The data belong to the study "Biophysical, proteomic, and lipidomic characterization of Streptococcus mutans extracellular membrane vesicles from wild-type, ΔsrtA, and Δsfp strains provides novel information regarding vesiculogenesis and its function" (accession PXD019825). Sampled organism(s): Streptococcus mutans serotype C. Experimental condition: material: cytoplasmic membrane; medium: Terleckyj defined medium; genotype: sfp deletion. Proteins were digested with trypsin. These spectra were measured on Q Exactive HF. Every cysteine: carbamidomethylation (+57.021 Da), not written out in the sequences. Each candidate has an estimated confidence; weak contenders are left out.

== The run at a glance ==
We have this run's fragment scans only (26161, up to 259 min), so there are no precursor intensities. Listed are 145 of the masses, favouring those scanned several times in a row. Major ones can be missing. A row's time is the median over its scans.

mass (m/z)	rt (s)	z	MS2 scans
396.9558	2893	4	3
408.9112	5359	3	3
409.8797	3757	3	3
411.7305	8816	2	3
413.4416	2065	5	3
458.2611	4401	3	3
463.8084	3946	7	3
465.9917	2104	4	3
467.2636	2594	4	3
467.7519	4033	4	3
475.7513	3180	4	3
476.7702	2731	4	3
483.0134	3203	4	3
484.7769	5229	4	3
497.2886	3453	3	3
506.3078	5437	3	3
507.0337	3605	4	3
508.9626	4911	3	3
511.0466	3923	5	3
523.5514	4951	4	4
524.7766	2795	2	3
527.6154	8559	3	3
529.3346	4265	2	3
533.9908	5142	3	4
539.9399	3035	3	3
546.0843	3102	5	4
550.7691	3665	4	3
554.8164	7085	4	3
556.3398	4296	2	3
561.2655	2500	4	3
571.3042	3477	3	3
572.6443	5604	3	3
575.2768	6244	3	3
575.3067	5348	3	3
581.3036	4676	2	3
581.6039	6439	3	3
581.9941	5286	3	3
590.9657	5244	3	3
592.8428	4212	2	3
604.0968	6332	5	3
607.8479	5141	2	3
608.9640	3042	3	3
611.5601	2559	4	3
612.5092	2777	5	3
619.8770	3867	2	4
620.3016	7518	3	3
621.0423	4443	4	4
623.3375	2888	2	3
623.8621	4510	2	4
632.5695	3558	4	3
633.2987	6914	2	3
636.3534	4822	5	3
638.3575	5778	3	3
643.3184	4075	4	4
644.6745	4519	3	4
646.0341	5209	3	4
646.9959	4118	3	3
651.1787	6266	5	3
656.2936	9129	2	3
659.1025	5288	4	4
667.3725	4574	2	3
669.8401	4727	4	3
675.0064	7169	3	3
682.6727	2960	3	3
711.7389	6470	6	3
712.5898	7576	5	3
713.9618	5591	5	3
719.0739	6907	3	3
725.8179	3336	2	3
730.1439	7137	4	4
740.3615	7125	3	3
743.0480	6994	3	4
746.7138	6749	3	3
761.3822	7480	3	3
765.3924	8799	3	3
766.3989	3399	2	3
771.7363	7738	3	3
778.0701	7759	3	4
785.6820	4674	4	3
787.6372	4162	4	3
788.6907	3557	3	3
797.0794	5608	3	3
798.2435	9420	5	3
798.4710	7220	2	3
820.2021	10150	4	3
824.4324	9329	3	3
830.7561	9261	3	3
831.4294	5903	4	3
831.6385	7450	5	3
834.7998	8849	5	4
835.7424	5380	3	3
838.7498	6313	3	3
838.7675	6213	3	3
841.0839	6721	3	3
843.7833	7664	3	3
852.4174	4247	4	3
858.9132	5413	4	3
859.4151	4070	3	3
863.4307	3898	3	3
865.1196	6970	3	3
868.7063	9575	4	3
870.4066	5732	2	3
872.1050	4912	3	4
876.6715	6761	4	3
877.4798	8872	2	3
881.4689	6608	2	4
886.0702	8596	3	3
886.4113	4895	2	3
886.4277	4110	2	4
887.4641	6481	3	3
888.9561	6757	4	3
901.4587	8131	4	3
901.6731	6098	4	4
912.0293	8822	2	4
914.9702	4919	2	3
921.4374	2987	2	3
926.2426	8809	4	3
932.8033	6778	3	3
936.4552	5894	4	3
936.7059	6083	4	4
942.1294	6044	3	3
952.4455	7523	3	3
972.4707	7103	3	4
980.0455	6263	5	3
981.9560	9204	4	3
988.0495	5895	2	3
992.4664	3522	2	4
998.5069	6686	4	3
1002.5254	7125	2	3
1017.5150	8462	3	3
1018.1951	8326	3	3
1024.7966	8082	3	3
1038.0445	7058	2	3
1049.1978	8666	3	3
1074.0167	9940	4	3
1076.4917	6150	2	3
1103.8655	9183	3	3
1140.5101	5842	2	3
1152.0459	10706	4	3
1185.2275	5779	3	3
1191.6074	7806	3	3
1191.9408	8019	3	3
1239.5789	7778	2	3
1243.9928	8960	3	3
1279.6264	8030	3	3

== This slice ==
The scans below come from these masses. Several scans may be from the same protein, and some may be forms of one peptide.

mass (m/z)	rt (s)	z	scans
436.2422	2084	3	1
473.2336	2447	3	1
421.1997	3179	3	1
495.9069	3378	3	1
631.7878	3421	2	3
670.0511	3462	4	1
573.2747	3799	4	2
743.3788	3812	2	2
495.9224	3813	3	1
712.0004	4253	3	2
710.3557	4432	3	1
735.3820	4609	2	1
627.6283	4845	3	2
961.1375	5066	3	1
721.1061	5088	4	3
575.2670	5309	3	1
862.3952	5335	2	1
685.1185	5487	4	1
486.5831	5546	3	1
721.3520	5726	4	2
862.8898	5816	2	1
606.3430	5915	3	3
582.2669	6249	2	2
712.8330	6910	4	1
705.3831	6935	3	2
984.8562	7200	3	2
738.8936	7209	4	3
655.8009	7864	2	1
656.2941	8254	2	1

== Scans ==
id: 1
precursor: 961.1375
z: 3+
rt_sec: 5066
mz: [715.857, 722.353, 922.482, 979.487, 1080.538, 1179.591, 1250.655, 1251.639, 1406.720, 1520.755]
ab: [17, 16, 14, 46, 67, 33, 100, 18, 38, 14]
Best match: NSKGEWFLFDHNGVAVTGTVTFNGQR (confidence 90%)
From: Glucosyltransferase-SI (gtfC, P13470)
Labelled peaks: 722.35 = y6; 922.48 = y8; 979.49 = y9; 1080.54 = y10; 1179.59 = y11; 1250.66 = y12; 1406.72 = y14; 1520.76 = y15

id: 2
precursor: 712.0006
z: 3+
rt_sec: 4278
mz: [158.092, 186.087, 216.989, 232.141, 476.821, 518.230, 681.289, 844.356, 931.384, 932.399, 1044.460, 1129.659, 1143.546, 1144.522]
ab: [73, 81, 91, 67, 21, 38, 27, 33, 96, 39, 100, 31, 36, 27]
Best match: NAIYDN(deam)GNKVLSYYGNDGR (confidence 75%); alternatively NAIYDNGN(deam)KVLSYYGNDGR (confidence 10%); alternatively NAIYDNGNKVLSYYGNDGR with an M+1 precursor (confidence 5%)
From: Glucosyltransferase-SI (gtfC, P13470)
Labelled peaks, assuming the first: 232.14 = y2; 518.23 = y5; 681.29 = y6; 844.36 = y7; 931.38 = y8; 1044.46 = y9; 1143.55 = y10; 186.09 = b2; 158.09 = a2

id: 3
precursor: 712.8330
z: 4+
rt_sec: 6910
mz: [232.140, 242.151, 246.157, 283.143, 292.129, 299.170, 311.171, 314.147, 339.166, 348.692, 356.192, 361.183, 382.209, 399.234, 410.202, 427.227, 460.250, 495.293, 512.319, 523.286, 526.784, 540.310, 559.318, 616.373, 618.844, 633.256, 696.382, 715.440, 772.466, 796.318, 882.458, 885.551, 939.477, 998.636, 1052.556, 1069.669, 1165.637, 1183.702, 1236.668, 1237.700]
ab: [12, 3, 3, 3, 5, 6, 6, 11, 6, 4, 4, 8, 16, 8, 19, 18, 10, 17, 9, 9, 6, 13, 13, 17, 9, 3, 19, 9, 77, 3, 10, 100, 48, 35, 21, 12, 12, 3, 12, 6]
Best match: TSSGNWYYFGNDGYALIGWHVVEGR (confidence 99%)
From: Glucosyltransferase-SI (gtfC, P13470)
Labelled peaks: 232.14 = y2; 361.18 = y3; 460.25 = y4; 559.32 = y5; 696.38 = y6; 348.69 = y6(2+); 882.46 = y7; 939.48 = y8; 1052.56 = y9; 526.78 = y9(2+); 1165.64 = y10; 1236.67 = y11; 618.84 = y11(2+); 633.26 = b6; 796.32 = b7; 292.13 = GYA internal

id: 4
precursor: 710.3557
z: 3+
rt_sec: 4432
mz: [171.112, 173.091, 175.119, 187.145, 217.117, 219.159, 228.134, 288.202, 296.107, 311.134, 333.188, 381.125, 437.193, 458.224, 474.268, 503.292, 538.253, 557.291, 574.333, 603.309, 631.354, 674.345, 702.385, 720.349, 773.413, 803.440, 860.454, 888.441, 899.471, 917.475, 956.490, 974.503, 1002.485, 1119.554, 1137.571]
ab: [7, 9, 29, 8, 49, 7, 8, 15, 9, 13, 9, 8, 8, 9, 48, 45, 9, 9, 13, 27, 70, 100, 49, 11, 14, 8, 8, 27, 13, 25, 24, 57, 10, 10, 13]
Best match: no confident match
Several fragments fit a peptide of similar m/z: LTDQVYLCYGGGTAGAGIASR, 3+, precursor 710.68. Ions: 175.12 = y1; 333.19 = y3; 458.22 = b4; 503.29 = y5; 557.29 = b5; 574.33 = y6; 631.35 = y7; 702.39 = y8; 803.44 = y9; 860.45 = y10; 917.48 = y11; 974.50 = y12; 1137.57 = y13

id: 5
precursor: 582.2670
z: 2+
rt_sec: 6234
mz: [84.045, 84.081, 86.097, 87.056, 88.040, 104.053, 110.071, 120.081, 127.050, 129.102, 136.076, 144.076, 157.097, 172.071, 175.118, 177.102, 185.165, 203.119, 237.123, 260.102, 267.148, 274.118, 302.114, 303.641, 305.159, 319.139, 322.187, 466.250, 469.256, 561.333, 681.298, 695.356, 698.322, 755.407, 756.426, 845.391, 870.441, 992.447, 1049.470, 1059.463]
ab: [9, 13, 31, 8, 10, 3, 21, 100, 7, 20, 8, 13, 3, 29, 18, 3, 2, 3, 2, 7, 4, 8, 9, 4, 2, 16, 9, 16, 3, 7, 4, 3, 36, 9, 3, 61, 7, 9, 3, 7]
Best match: NGFFDNFFR (confidence 99%)
From: Glucosyltransferase-SI (gtfC, P13470)
Labelled peaks: 175.12 = y1; 322.19 = y2; 469.26 = y3; 698.32 = y5; 845.39 = y6; 992.45 = y7; 1049.47 = y8; 172.07 = b2; 319.14 = b3; 305.16 = y2-NH3; 681.30 = y5-NH3; 302.11 = b3-NH3; 87.06 = a1; 144.08 = a2; 88.04 = immonium D; 120.08 = immonium F

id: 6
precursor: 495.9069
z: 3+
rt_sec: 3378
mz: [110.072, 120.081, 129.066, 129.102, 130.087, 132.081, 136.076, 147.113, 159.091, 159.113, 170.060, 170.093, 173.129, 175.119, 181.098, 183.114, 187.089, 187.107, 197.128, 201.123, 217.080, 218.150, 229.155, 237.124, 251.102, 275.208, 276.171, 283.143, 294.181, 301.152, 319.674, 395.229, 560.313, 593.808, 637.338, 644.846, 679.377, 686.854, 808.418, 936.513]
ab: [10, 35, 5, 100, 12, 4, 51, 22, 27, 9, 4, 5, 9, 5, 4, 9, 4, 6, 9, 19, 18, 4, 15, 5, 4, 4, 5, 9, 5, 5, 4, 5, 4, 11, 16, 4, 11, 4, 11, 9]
Best match: QPLEHPSCGSVFK (confidence 50%); alternatively something unlisted (confidence 50%)
From: UDP-N-acetylenolpyruvoylglucosamine reductase (murB, Q8DUF8), if the peptide is right
Labelled peaks: 147.11 = y1; 294.18 = y2; 197.13 = y3(2+); 129.10 = y1-H2O; 130.09 = y1-NH3; 276.17 = y2-H2O; 110.07 = immonium H; 120.08 = immonium F

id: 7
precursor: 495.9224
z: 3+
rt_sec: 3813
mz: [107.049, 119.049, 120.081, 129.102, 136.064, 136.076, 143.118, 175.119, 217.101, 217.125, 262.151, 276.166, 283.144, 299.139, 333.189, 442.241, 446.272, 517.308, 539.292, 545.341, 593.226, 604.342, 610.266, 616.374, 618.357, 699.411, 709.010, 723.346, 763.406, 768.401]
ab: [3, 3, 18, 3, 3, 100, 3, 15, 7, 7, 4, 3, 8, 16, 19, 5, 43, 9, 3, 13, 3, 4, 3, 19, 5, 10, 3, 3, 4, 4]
Best match: YFQNGIM(ox)AVGLTR (confidence 99%)
From: Glucosyltransferase-SI (gtfC, P13470)
Labelled peaks: 175.12 = y1; 276.17 = y2; 446.27 = y4; 545.34 = y5; 616.37 = y6; 763.41 = y7; 610.27 = b5; 723.35 = b6; 699.41 = y7-CH4SO; 283.14 = a2; 120.08 = immonium F; 136.08 = immonium Y

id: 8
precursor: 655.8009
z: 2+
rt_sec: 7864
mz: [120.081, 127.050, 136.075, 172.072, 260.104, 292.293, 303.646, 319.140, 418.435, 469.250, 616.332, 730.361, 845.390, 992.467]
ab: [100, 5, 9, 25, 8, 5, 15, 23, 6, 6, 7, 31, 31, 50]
Relative to scan 5, the neutral mass is about 147.07 Da heavier. The peaks in common include that scan's b2 and b3. Shifted by that mass: scan 5's y2 to 469.25 (y3 here), y3 to 616.33 (y4 here), y5 to 845.39 (y6 here), y6 to 992.47 (y7 here).
Best match: NGFFDNFFRF (confidence 99%)
From: Glucosyltransferase-SI (gtfC, P13470)
Labelled peaks: 469.25 = y3; 616.33 = y4; 730.36 = y5; 845.39 = y6; 992.47 = y7; 172.07 = b2; 319.14 = b3; 120.08 = immonium F

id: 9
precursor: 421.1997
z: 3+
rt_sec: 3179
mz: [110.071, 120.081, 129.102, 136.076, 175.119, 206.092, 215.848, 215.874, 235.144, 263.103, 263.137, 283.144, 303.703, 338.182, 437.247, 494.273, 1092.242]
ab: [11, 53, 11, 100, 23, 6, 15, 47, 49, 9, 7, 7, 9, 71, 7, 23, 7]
Best match: VYFDENGVYR (confidence 99%)
From: Glucosyltransferase-SI (gtfC, P13470)
Labelled peaks: 175.12 = y1; 338.18 = y2; 437.25 = y3; 494.27 = y4; 263.14 = b2; 235.14 = a2; 263.10 = FD internal; 120.08 = immonium F; 136.08 = immonium Y

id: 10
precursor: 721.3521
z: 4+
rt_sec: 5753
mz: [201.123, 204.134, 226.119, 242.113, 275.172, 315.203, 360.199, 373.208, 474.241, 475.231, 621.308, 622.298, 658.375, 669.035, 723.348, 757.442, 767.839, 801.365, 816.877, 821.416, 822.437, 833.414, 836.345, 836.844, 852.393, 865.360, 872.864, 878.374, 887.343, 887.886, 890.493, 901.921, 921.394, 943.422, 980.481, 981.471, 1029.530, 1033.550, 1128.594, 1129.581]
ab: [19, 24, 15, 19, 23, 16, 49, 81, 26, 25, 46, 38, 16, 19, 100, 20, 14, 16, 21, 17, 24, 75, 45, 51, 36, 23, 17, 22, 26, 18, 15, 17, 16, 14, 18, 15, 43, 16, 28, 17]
Best match: NSKGEWFLFDHN(deam)GVAVTGTVTFNGQR (confidence 55%); alternatively N(deam)SKGEWFLFDHNGVAVTGTVTFNGQR (confidence 25%); alternatively something unlisted (confidence 20%)
From: Glucosyltransferase-SI (gtfC, P13470), if the peptide is right
Labelled peaks, assuming the first: 360.20 = y3; 474.24 = y4; 621.31 = y5; 821.42 = y7; 816.88 = b14(2+); 852.39 = b15(2+); 901.92 = b16(2+)

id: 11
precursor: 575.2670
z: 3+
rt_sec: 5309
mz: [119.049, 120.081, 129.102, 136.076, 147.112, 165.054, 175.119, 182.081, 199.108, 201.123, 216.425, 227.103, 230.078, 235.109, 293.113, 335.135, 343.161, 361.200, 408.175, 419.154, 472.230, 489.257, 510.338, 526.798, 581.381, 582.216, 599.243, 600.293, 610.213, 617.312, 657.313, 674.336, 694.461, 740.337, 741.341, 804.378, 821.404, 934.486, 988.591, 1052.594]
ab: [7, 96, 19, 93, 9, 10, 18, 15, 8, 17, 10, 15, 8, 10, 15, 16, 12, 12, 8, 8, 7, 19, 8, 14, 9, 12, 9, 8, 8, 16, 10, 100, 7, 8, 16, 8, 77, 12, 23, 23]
Best match: YENGYYLFGQQWR (confidence 99%)
From: Glucosyltransferase-SI (gtfC, P13470)
Labelled peaks: 175.12 = y1; 361.20 = y2; 489.26 = y3; 617.31 = y4; 674.34 = y5; 821.40 = y6; 934.49 = y7; 293.11 = b2; 472.23 = y3-NH3; 600.29 = y4-NH3; 657.31 = y5-NH3; 804.38 = y6-NH3; 610.21 = b5-NH3; 335.14 = NGY internal; 120.08 = immonium F; 136.08 = immonium Y
Further peaks fit a co-eluting peptide: INDLTDPNM(ox)LAHLLK, 3+, precursor 575.31. Ions: 147.11 = y1; 343.16 = b3; 510.34 = y4; 694.46 = y6; 1052.59 = y9

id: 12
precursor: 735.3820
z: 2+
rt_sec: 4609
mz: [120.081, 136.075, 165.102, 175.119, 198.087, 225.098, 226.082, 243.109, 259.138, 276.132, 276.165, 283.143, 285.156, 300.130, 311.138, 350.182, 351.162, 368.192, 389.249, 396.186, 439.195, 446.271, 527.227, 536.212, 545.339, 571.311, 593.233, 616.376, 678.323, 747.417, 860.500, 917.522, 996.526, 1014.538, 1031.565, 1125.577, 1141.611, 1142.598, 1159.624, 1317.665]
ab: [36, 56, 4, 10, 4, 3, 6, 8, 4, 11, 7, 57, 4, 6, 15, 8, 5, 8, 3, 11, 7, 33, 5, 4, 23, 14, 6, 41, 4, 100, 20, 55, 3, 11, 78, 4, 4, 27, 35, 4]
Compared with scan 7, the neutral mass is about 16.00 Da lighter. The peaks in common include that scan's y1, y2, y4, y5 and y6. Moved by the same mass: scan 7's y7 to 747.42.
Best match: YFQNGIMAVGLTR (confidence 99%)
From: Glucosyltransferase-SI (gtfC, P13470)
Labelled peaks: 175.12 = y1; 276.17 = y2; 389.25 = y3; 446.27 = y4; 545.34 = y5; 616.38 = y6; 747.42 = y7; 860.50 = y8; 917.52 = y9; 1031.57 = y10; 1159.62 = y11; 311.14 = b2; 439.20 = b3; 259.14 = y2-NH3; 1014.54 = y10-NH3; 1141.61 = y11-H2O; 1142.60 = y11-NH3; 571.31 = y11-H2O(2+); 536.21 = b4-NH3; 593.23 = b5-NH3; 283.14 = a2; 243.11 = QN internal; 276.13 = FQ internal; 285.16 = NGI internal; 300.13 = QNG internal; 120.08 = immonium F; 136.08 = immonium Y

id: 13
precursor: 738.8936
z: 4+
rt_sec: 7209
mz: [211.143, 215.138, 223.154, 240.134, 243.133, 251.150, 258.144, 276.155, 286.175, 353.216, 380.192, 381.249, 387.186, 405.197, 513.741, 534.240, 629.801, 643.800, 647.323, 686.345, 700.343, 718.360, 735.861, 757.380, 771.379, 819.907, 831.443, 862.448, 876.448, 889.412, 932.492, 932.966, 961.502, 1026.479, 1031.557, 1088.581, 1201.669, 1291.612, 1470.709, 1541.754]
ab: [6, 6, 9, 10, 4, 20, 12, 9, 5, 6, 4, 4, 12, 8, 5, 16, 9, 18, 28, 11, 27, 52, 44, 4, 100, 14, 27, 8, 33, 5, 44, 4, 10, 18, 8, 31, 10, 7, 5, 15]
Best match: HLEFFNTHPYIAAPILGVTLALEEEK (confidence 99%)
From: PTS mannose/fructose/sorbose transporter family subunit IID (IGS65_009085, A0AAX1K2R3)
Labelled peaks: 276.16 = y2; 405.20 = y3; 534.24 = y4; 647.32 = y5; 718.36 = y6; 831.44 = y7; 932.49 = y8; 1031.56 = y9; 1088.58 = y10; 1201.67 = y11; 251.15 = b2; 380.19 = b3; 889.41 = b7; 1026.48 = b8; 513.74 = b8(2+); 643.80 = b10(2+); 700.34 = b11(2+); 1470.71 = b12; 735.86 = b12(2+); 1541.75 = b13; 771.38 = b13(2+); 819.91 = b14(2+); 876.45 = b15(2+); 961.50 = b17(2+); 258.14 = y2-H2O; 387.19 = y3-H2O; 223.15 = a2; 211.14 = PI internal; 215.14 = TL internal; 240.13 = AAP internal; 243.13 = LE internal; 286.18 = TLA internal; 353.22 = IAAP internal; 381.25 = PILG internal

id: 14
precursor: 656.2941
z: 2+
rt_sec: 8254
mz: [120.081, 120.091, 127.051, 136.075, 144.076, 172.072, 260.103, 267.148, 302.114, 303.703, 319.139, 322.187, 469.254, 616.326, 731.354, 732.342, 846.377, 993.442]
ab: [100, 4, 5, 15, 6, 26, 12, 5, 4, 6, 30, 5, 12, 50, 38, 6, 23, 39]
Relative to scan 8, the neutral mass is about 0.99 Da heavier. Shared peaks include that scan's b2, b3, y3 and y4. Moved by the same mass: scan 8's y5 to 731.35, y6 to 846.38, y7 to 993.44.
Best match: NGFFDN(deam)FFRF (confidence 99%)
From: Glucosyltransferase-SI (gtfC, P13470)
Labelled peaks: 322.19 = y2; 469.25 = y3; 616.33 = y4; 731.35 = y5; 846.38 = y6; 993.44 = y7; 172.07 = b2; 319.14 = b3; 302.11 = b3-NH3; 144.08 = a2; 120.08 = immonium F

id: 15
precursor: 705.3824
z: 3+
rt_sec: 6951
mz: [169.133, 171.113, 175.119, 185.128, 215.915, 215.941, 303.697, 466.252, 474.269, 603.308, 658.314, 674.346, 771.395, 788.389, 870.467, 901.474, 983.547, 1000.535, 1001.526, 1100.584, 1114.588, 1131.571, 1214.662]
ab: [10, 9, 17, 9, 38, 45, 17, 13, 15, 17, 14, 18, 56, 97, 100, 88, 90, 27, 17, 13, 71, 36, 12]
Best match: AIDRSDIVLMVLNAEEGIR (confidence 99%)
From: GTPase Der (der, Q8DS90)
Labelled peaks: 175.12 = y1; 474.27 = y4; 603.31 = y5; 674.35 = y6; 788.39 = y7; 901.47 = y8; 1000.54 = y9; 1131.57 = y10; 185.13 = b2; 658.31 = b6; 771.40 = b7; 870.47 = b8; 983.55 = b9; 1114.59 = b10; 171.11 = GI internal

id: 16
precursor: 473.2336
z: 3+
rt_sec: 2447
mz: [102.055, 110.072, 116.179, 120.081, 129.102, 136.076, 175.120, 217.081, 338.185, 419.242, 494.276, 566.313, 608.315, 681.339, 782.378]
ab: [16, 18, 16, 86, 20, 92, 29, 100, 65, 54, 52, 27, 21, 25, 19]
Compared with scan 9, this peptide measures about 156.10 Da heavier. Recurring here: scan 9's y1, y2 and y4. Shifted by that mass: that scan's b2 to 419.24 (b3 here).
Best match: RVYFDENGVYR (confidence 99%)
From: Glucosyltransferase-SI (gtfC, P13470)
Labelled peaks: 175.12 = y1; 338.19 = y2; 494.28 = y4; 608.32 = y5; 419.24 = b3; 566.31 = b4; 681.34 = b5; 102.06 = immonium E; 120.08 = immonium F; 136.08 = immonium Y

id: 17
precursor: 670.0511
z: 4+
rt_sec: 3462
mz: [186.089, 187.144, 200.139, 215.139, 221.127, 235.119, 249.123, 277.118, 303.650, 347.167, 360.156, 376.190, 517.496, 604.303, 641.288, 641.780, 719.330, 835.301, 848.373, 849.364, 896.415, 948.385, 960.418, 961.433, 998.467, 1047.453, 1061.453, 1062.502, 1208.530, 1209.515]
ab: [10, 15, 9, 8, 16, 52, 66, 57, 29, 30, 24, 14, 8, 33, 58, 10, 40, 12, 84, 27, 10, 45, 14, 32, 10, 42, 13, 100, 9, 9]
Best match: unknown

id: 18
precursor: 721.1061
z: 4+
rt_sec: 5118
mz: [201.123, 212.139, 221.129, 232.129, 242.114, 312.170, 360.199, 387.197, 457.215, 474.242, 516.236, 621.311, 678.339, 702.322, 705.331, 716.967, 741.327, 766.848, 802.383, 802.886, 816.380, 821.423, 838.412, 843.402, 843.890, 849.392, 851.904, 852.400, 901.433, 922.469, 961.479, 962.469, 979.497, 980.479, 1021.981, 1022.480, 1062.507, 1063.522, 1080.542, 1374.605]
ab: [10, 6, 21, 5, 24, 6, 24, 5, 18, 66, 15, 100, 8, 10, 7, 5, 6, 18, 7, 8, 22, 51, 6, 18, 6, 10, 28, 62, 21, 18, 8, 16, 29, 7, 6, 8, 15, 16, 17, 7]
The same neutral mass as scan 1, in a different charge state. Shared peaks include that scan's y8, y9 and y10.
Best match: NSKGEWFLFDHNGVAVTGTVTFNGQR (confidence 99%)
From: Glucosyltransferase-SI (gtfC, P13470)
Labelled peaks: 360.20 = y3; 474.24 = y4; 621.31 = y5; 821.42 = y7; 922.47 = y8; 979.50 = y9; 1080.54 = y10; 678.34 = y19(3+); 387.20 = b4; 516.24 = b5; 702.32 = b6; 849.39 = b7; 962.47 = b8; 766.85 = b13(2+); 816.38 = b14(2+); 851.90 = b15(2+); 901.43 = b16(2+); 980.48 = b18(2+); 457.22 = y4-NH3; 705.33 = y6-NH3; 961.48 = y9-H2O; 1063.52 = y10-NH3; 312.17 = b3-H2O; 843.40 = b15-NH3(2+); 1021.98 = b19-H2O(2+); 1022.48 = b19-NH3(2+); 201.12 = VT internal

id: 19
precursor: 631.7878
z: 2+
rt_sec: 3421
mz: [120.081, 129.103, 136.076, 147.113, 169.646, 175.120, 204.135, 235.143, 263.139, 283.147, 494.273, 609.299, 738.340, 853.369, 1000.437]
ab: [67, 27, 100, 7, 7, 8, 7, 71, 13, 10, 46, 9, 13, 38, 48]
Compared with scan 9, the neutral mass is about 0.98 Da heavier. Recurring here: that scan's b2, y1 and y4.
Best match: VYFDEN(deam)GVYR (confidence 99%)
From: Glucosyltransferase-SI (gtfC, P13470)
Labelled peaks: 175.12 = y1; 494.27 = y4; 609.30 = y5; 738.34 = y6; 853.37 = y7; 1000.44 = y8; 263.14 = b2; 235.14 = a2; 120.08 = immonium F; 136.08 = immonium Y

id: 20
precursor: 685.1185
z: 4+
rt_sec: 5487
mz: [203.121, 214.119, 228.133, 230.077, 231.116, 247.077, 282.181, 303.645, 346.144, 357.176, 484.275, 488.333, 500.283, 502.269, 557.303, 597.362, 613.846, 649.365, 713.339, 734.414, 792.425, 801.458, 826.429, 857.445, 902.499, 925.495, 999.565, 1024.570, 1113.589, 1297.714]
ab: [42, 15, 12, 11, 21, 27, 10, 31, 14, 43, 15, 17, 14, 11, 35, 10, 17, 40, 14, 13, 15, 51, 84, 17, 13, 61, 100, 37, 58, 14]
Best match: IP(ox)SAVLNDVVMDAVAINPTPTDKGKR (confidence 90%); alternatively IPSAVLNDVVM(ox)DAVAINPTPTDKGKR (confidence 10%)
From: GTPase Der (der, Q8DS90)
Labelled peaks, assuming the first: 488.33 = y4; 801.46 = y7; 902.50 = y8; 999.57 = y9; 500.28 = y9(2+); 1113.59 = y10; 557.30 = y10(2+); 613.85 = y11(2+); 1297.71 = y12; 649.37 = y12(2+); 734.41 = y14(2+); 857.45 = y16(2+); 484.28 = b5; 597.36 = b6; 826.43 = b8; 925.50 = b9; 1024.57 = b10; 203.12 = VM-CO internal; 228.13 = LN internal; 230.08 = ND internal; 231.12 = VM internal; 346.14 = VMD internal; 357.18 = DAVA internal

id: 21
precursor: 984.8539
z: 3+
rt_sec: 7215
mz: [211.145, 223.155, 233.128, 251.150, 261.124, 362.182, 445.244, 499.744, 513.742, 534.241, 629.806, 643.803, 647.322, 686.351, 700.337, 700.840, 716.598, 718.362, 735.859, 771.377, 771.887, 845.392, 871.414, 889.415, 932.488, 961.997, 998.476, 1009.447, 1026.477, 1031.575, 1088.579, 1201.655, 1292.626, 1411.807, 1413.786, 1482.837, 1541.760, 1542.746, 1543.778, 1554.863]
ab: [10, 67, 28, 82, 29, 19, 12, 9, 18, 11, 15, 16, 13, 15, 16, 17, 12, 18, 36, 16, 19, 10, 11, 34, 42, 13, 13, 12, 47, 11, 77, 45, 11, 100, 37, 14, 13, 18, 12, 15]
Same neutral mass as scan 13, in a different charge state and at about the same time. The peaks in common include scan 13's b13(2+), y4, y5, y6, y8, y9, y10 and y11.
Best match: HLEFFNTHPYIAAPILGVTLALEEEK (confidence 99%)
From: PTS mannose/fructose/sorbose transporter family subunit IID (IGS65_009085, A0AAX1K2R3)
Labelled peaks: 534.24 = y4; 647.32 = y5; 718.36 = y6; 932.49 = y8; 1031.58 = y9; 1088.58 = y10; 1201.66 = y11; 1411.81 = y13; 1482.84 = y14; 251.15 = b2; 889.42 = b7; 1026.48 = b8; 513.74 = b8(2+); 643.80 = b10(2+); 700.34 = b11(2+); 735.86 = b12(2+); 1541.76 = b13; 771.38 = b13(2+); 362.18 = b3-H2O; 871.41 = b7-H2O; 1009.45 = b8-NH3; 223.16 = a2; 998.48 = a8; 211.15 = PI internal; 233.13 = PY-CO internal; 261.12 = PY internal; 445.24 = PYIA internal; 700.84 = b11(2+)+i

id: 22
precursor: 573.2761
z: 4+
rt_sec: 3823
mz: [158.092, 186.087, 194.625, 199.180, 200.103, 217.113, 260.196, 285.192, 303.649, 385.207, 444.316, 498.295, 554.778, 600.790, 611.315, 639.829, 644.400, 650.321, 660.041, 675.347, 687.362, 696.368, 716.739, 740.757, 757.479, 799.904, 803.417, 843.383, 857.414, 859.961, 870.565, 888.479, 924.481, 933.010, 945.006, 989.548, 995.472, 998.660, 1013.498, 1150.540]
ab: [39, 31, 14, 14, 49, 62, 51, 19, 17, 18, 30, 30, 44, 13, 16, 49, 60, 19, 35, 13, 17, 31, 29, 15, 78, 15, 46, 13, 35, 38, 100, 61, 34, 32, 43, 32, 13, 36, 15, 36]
Best match: NAIYDN(deam)GNKVLSYYGNDGRR (confidence 85%); alternatively something unlisted (confidence 15%)
From: Glucosyltransferase-SI (gtfC, P13470)
Labelled peaks: 194.63 = y3(2+); 600.79 = y10(2+); 650.32 = y11(2+); 799.90 = y14(2+); 857.41 = y15(2+); 186.09 = b2; 158.09 = a2

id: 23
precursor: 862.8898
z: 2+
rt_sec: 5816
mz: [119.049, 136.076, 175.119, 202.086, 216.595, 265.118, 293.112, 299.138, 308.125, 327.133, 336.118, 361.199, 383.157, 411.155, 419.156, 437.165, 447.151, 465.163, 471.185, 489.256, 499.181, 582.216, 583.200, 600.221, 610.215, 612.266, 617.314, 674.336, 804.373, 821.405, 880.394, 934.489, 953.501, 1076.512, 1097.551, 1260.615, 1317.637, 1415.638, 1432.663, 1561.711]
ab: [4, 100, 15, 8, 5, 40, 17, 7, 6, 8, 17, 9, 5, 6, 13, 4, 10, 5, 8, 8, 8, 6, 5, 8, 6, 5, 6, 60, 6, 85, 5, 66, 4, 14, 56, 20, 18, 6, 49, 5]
Compared with scan 11, the neutral mass is about 0.99 Da heavier. Recurring here: that scan's b2, y1, y2, y3, y4, y5, y6 and y7.
Best match: YEN(deam)GYYLFGQQWR (confidence 99%)
From: Glucosyltransferase-SI (gtfC, P13470)
Labelled peaks: 175.12 = y1; 361.20 = y2; 489.26 = y3; 617.31 = y4; 674.34 = y5; 821.41 = y6; 934.49 = y7; 1097.55 = y8; 1260.62 = y9; 1317.64 = y10; 1432.66 = y11; 1561.71 = y12; 293.11 = b2; 465.16 = b4; 804.37 = y6-NH3; 1415.64 = y11-NH3; 447.15 = b4-H2O; 610.22 = b5-H2O; 265.12 = a2; 437.17 = a4; 299.14 = YY-CO internal; 327.13 = YY internal; 336.12 = N(deam)GY internal; 499.18 = N(deam)GYY internal; 136.08 = immonium Y

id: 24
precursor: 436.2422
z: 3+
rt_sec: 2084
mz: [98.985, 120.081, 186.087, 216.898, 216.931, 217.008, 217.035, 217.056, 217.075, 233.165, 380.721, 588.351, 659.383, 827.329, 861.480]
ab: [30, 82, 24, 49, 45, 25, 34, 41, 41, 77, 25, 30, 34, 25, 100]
Best match: GQFITTADGKLR (confidence 90%)
From: Glucosyltransferase-SI (gtfC, P13470)
Labelled peaks: 588.35 = y5; 659.38 = y6; 380.72 = y7(2+); 861.48 = y8; 186.09 = b2; 120.08 = immonium F

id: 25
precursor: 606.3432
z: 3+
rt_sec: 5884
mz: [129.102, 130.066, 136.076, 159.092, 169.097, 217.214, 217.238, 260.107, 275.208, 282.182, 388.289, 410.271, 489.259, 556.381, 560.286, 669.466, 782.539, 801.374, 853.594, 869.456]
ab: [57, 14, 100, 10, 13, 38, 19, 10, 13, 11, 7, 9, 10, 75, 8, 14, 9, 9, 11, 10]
Best match: MQNLGWAYALIPAIKK (confidence 99%)
From: PTS mannose/fructose/sorbose transporter family subunit IID (IGS65_009085, A0AAX1K2R3)
Labelled peaks: 275.21 = y2; 388.29 = y3; 556.38 = y5; 669.47 = y6; 782.54 = y7; 853.59 = y8; 260.11 = b2; 801.37 = b7; 129.10 = y1-H2O; 169.10 = PA internal; 282.18 = IPA internal; 136.08 = immonium Y; 159.09 = immonium W

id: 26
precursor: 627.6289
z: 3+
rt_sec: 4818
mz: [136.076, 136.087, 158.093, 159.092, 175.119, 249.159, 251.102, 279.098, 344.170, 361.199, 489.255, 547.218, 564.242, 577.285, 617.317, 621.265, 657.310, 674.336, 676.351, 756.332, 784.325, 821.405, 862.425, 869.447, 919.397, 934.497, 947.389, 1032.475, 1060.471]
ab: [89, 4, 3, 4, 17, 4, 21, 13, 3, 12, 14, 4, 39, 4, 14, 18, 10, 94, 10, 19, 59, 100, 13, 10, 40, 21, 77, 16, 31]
Against scan 23, this peptide measures about 156.10 Da heavier. Recurring here: that scan's y1, y2, y3, y4, y5, y6 and y7. Shifted by that mass: that scan's b4 to 621.27 (b5 here).
Best match: RYEN(deam)GYYLFGQQWR (confidence 90%)
From: Glucosyltransferase-SI (gtfC, P13470)
Labelled peaks: 175.12 = y1; 361.20 = y2; 489.26 = y3; 617.32 = y4; 674.34 = y5; 821.41 = y6; 934.50 = y7; 564.24 = b4; 621.27 = b5; 784.33 = b6; 947.39 = b7; 1060.47 = b8; 158.09 = y1-NH3; 344.17 = y2-NH3; 657.31 = y5-NH3; 547.22 = b4-NH3; 756.33 = a6; 919.40 = a7; 1032.48 = a8; 136.08 = immonium Y; 159.09 = immonium W

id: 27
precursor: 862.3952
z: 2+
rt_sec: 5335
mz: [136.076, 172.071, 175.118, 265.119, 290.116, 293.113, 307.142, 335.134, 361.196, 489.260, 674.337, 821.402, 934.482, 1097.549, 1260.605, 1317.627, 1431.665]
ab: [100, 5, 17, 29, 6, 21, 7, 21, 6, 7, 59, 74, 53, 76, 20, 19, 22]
The same neutral mass as scan 11, at another charge and at about the same time. The peaks in common include that scan's b2, y1, y2, y3, y5, y6 and y7.
Best match: YENGYYLFGQQWR (confidence 99%)
From: Glucosyltransferase-SI (gtfC, P13470)
Labelled peaks: 175.12 = y1; 361.20 = y2; 489.26 = y3; 674.34 = y5; 821.40 = y6; 934.48 = y7; 1097.55 = y8; 1260.61 = y9; 1317.63 = y10; 1431.67 = y11; 293.11 = b2; 265.12 = a2; 172.07 = NG internal; 335.13 = NGY internal; 136.08 = immonium Y

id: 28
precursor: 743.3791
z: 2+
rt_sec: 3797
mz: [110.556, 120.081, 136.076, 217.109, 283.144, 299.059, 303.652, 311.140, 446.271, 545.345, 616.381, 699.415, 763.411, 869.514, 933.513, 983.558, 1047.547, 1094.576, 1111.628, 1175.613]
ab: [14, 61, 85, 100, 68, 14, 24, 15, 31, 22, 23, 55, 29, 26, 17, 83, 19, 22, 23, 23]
Same neutral mass as scan 7, in a different charge state and at about the same time. Recurring here: scan 7's y4, y5, y6 and y7.
Best match: YFQNGIM(ox)AVGLTR (confidence 99%)
From: Glucosyltransferase-SI (gtfC, P13470)
Labelled peaks: 446.27 = y4; 545.35 = y5; 616.38 = y6; 763.41 = y7; 933.51 = y9; 1047.55 = y10; 1175.61 = y11; 311.14 = b2; 699.42 = y7-CH4SO; 869.51 = y9-CH4SO; 983.56 = y10-CH4SO; 283.14 = a2; 120.08 = immonium F; 136.08 = immonium Y

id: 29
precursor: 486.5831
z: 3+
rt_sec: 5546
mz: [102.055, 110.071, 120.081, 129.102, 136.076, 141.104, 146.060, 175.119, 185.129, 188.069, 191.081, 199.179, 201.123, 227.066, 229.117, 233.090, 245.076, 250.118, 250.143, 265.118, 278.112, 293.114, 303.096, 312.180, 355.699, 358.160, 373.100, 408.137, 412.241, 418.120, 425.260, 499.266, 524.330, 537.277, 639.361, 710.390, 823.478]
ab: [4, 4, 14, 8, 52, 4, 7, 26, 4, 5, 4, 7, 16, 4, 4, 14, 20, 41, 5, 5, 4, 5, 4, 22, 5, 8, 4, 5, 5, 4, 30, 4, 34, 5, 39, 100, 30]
Best match: NYEDLIADVIHR (confidence 99%)
From: UDP-N-acetylenolpyruvoylglucosamine reductase (murB, Q8DUF8)
Labelled peaks: 175.12 = y1; 312.18 = y2; 425.26 = y3; 524.33 = y4; 639.36 = y5; 710.39 = y6; 355.70 = y6(2+); 823.48 = y7; 412.24 = y7(2+); 278.11 = b2; 250.12 = a2; 185.13 = IA internal; 201.12 = DL-CO internal; 227.07 = ED-H2O internal; 229.12 = DL internal; 245.08 = ED internal; 265.12 = YE-CO internal; 293.11 = YE internal; 358.16 = EDL internal; 408.14 = YED internal; 102.06 = immonium E; 110.07 = immonium H; 136.08 = immonium Y

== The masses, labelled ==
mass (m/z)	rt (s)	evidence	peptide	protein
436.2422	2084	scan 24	GQFITTADGKLR	gtfC
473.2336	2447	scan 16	RVYFDENGVYR	gtfC
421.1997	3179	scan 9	VYFDENGVYR	gtfC
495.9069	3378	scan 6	QPLEHPSCGSVFK (only a guess)	murB, if the peptide is right
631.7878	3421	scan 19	VYFDEN(deam)GVYR	gtfC
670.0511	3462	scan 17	unlabelled	-
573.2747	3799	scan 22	NAIYDN(deam)GNKVLSYYGNDGRR	gtfC
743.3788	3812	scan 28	YFQNGIM(ox)AVGLTR	gtfC
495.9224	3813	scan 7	YFQNGIM(ox)AVGLTR	gtfC
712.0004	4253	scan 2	NAIYDN(deam)GNKVLSYYGNDGR (uncertain)	gtfC
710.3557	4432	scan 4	unlabelled	-
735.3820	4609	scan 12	YFQNGIMAVGLTR	gtfC
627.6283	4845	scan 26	RYEN(deam)GYYLFGQQWR	gtfC
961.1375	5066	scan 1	NSKGEWFLFDHNGVAVTGTVTFNGQR	gtfC
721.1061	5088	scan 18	NSKGEWFLFDHNGVAVTGTVTFNGQR	gtfC
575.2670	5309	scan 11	YENGYYLFGQQWR	gtfC
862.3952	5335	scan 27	YENGYYLFGQQWR	gtfC
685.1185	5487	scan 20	IP(ox)SAVLNDVVMDAVAINPTPTDKGKR (site uncertain)	der
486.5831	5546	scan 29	NYEDLIADVIHR	murB
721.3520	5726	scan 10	NSKGEWFLFDHN(deam)GVAVTGTVTFNGQR (uncertain)	gtfC, if the peptide is right
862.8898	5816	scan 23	YEN(deam)GYYLFGQQWR	gtfC
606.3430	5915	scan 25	MQNLGWAYALIPAIKK	PTS mannose/fructose/sorbose transporter family subunit IID (A0AAX1K2R3)
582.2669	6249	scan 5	NGFFDNFFR	gtfC
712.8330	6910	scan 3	TSSGNWYYFGNDGYALIGWHVVEGR	gtfC
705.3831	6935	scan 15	AIDRSDIVLMVLNAEEGIR	der
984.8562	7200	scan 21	HLEFFNTHPYIAAPILGVTLALEEEK	PTS mannose/fructose/sorbose transporter family subunit IID (A0AAX1K2R3)
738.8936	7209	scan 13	HLEFFNTHPYIAAPILGVTLALEEEK	PTS mannose/fructose/sorbose transporter family subunit IID (A0AAX1K2R3)
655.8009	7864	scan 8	NGFFDNFFRF	gtfC
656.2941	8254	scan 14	NGFFDN(deam)FFRF	gtfC

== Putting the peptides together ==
- Scans 1, 2, 3, 5, 7, 8, 9, 11, 12, 14, 16, 18, 19, 22, 23, 24, 26, 27 and 28: 12 peptides of Glucosyltransferase-SI (gtfC, P13470). These scans cover residues 1158-1203, 1220-1231, 1248-1273, 1378-1413 and 1446-1455 of its 1455 residues. Scan 10 may belong here too.
- Scans 13, 21 and 25: 2 peptides of PTS mannose/fructose/sorbose transporter family subunit IID (IGS65_009085, A0AAX1K2R3). These scans cover residues 31-46 and 61-86 of its 308 residues.
- Scans 15 and 20: 2 peptides of GTPase Der (der, Q8DS90). These scans cover residues 254-272 and 354-379 of its 436 residues.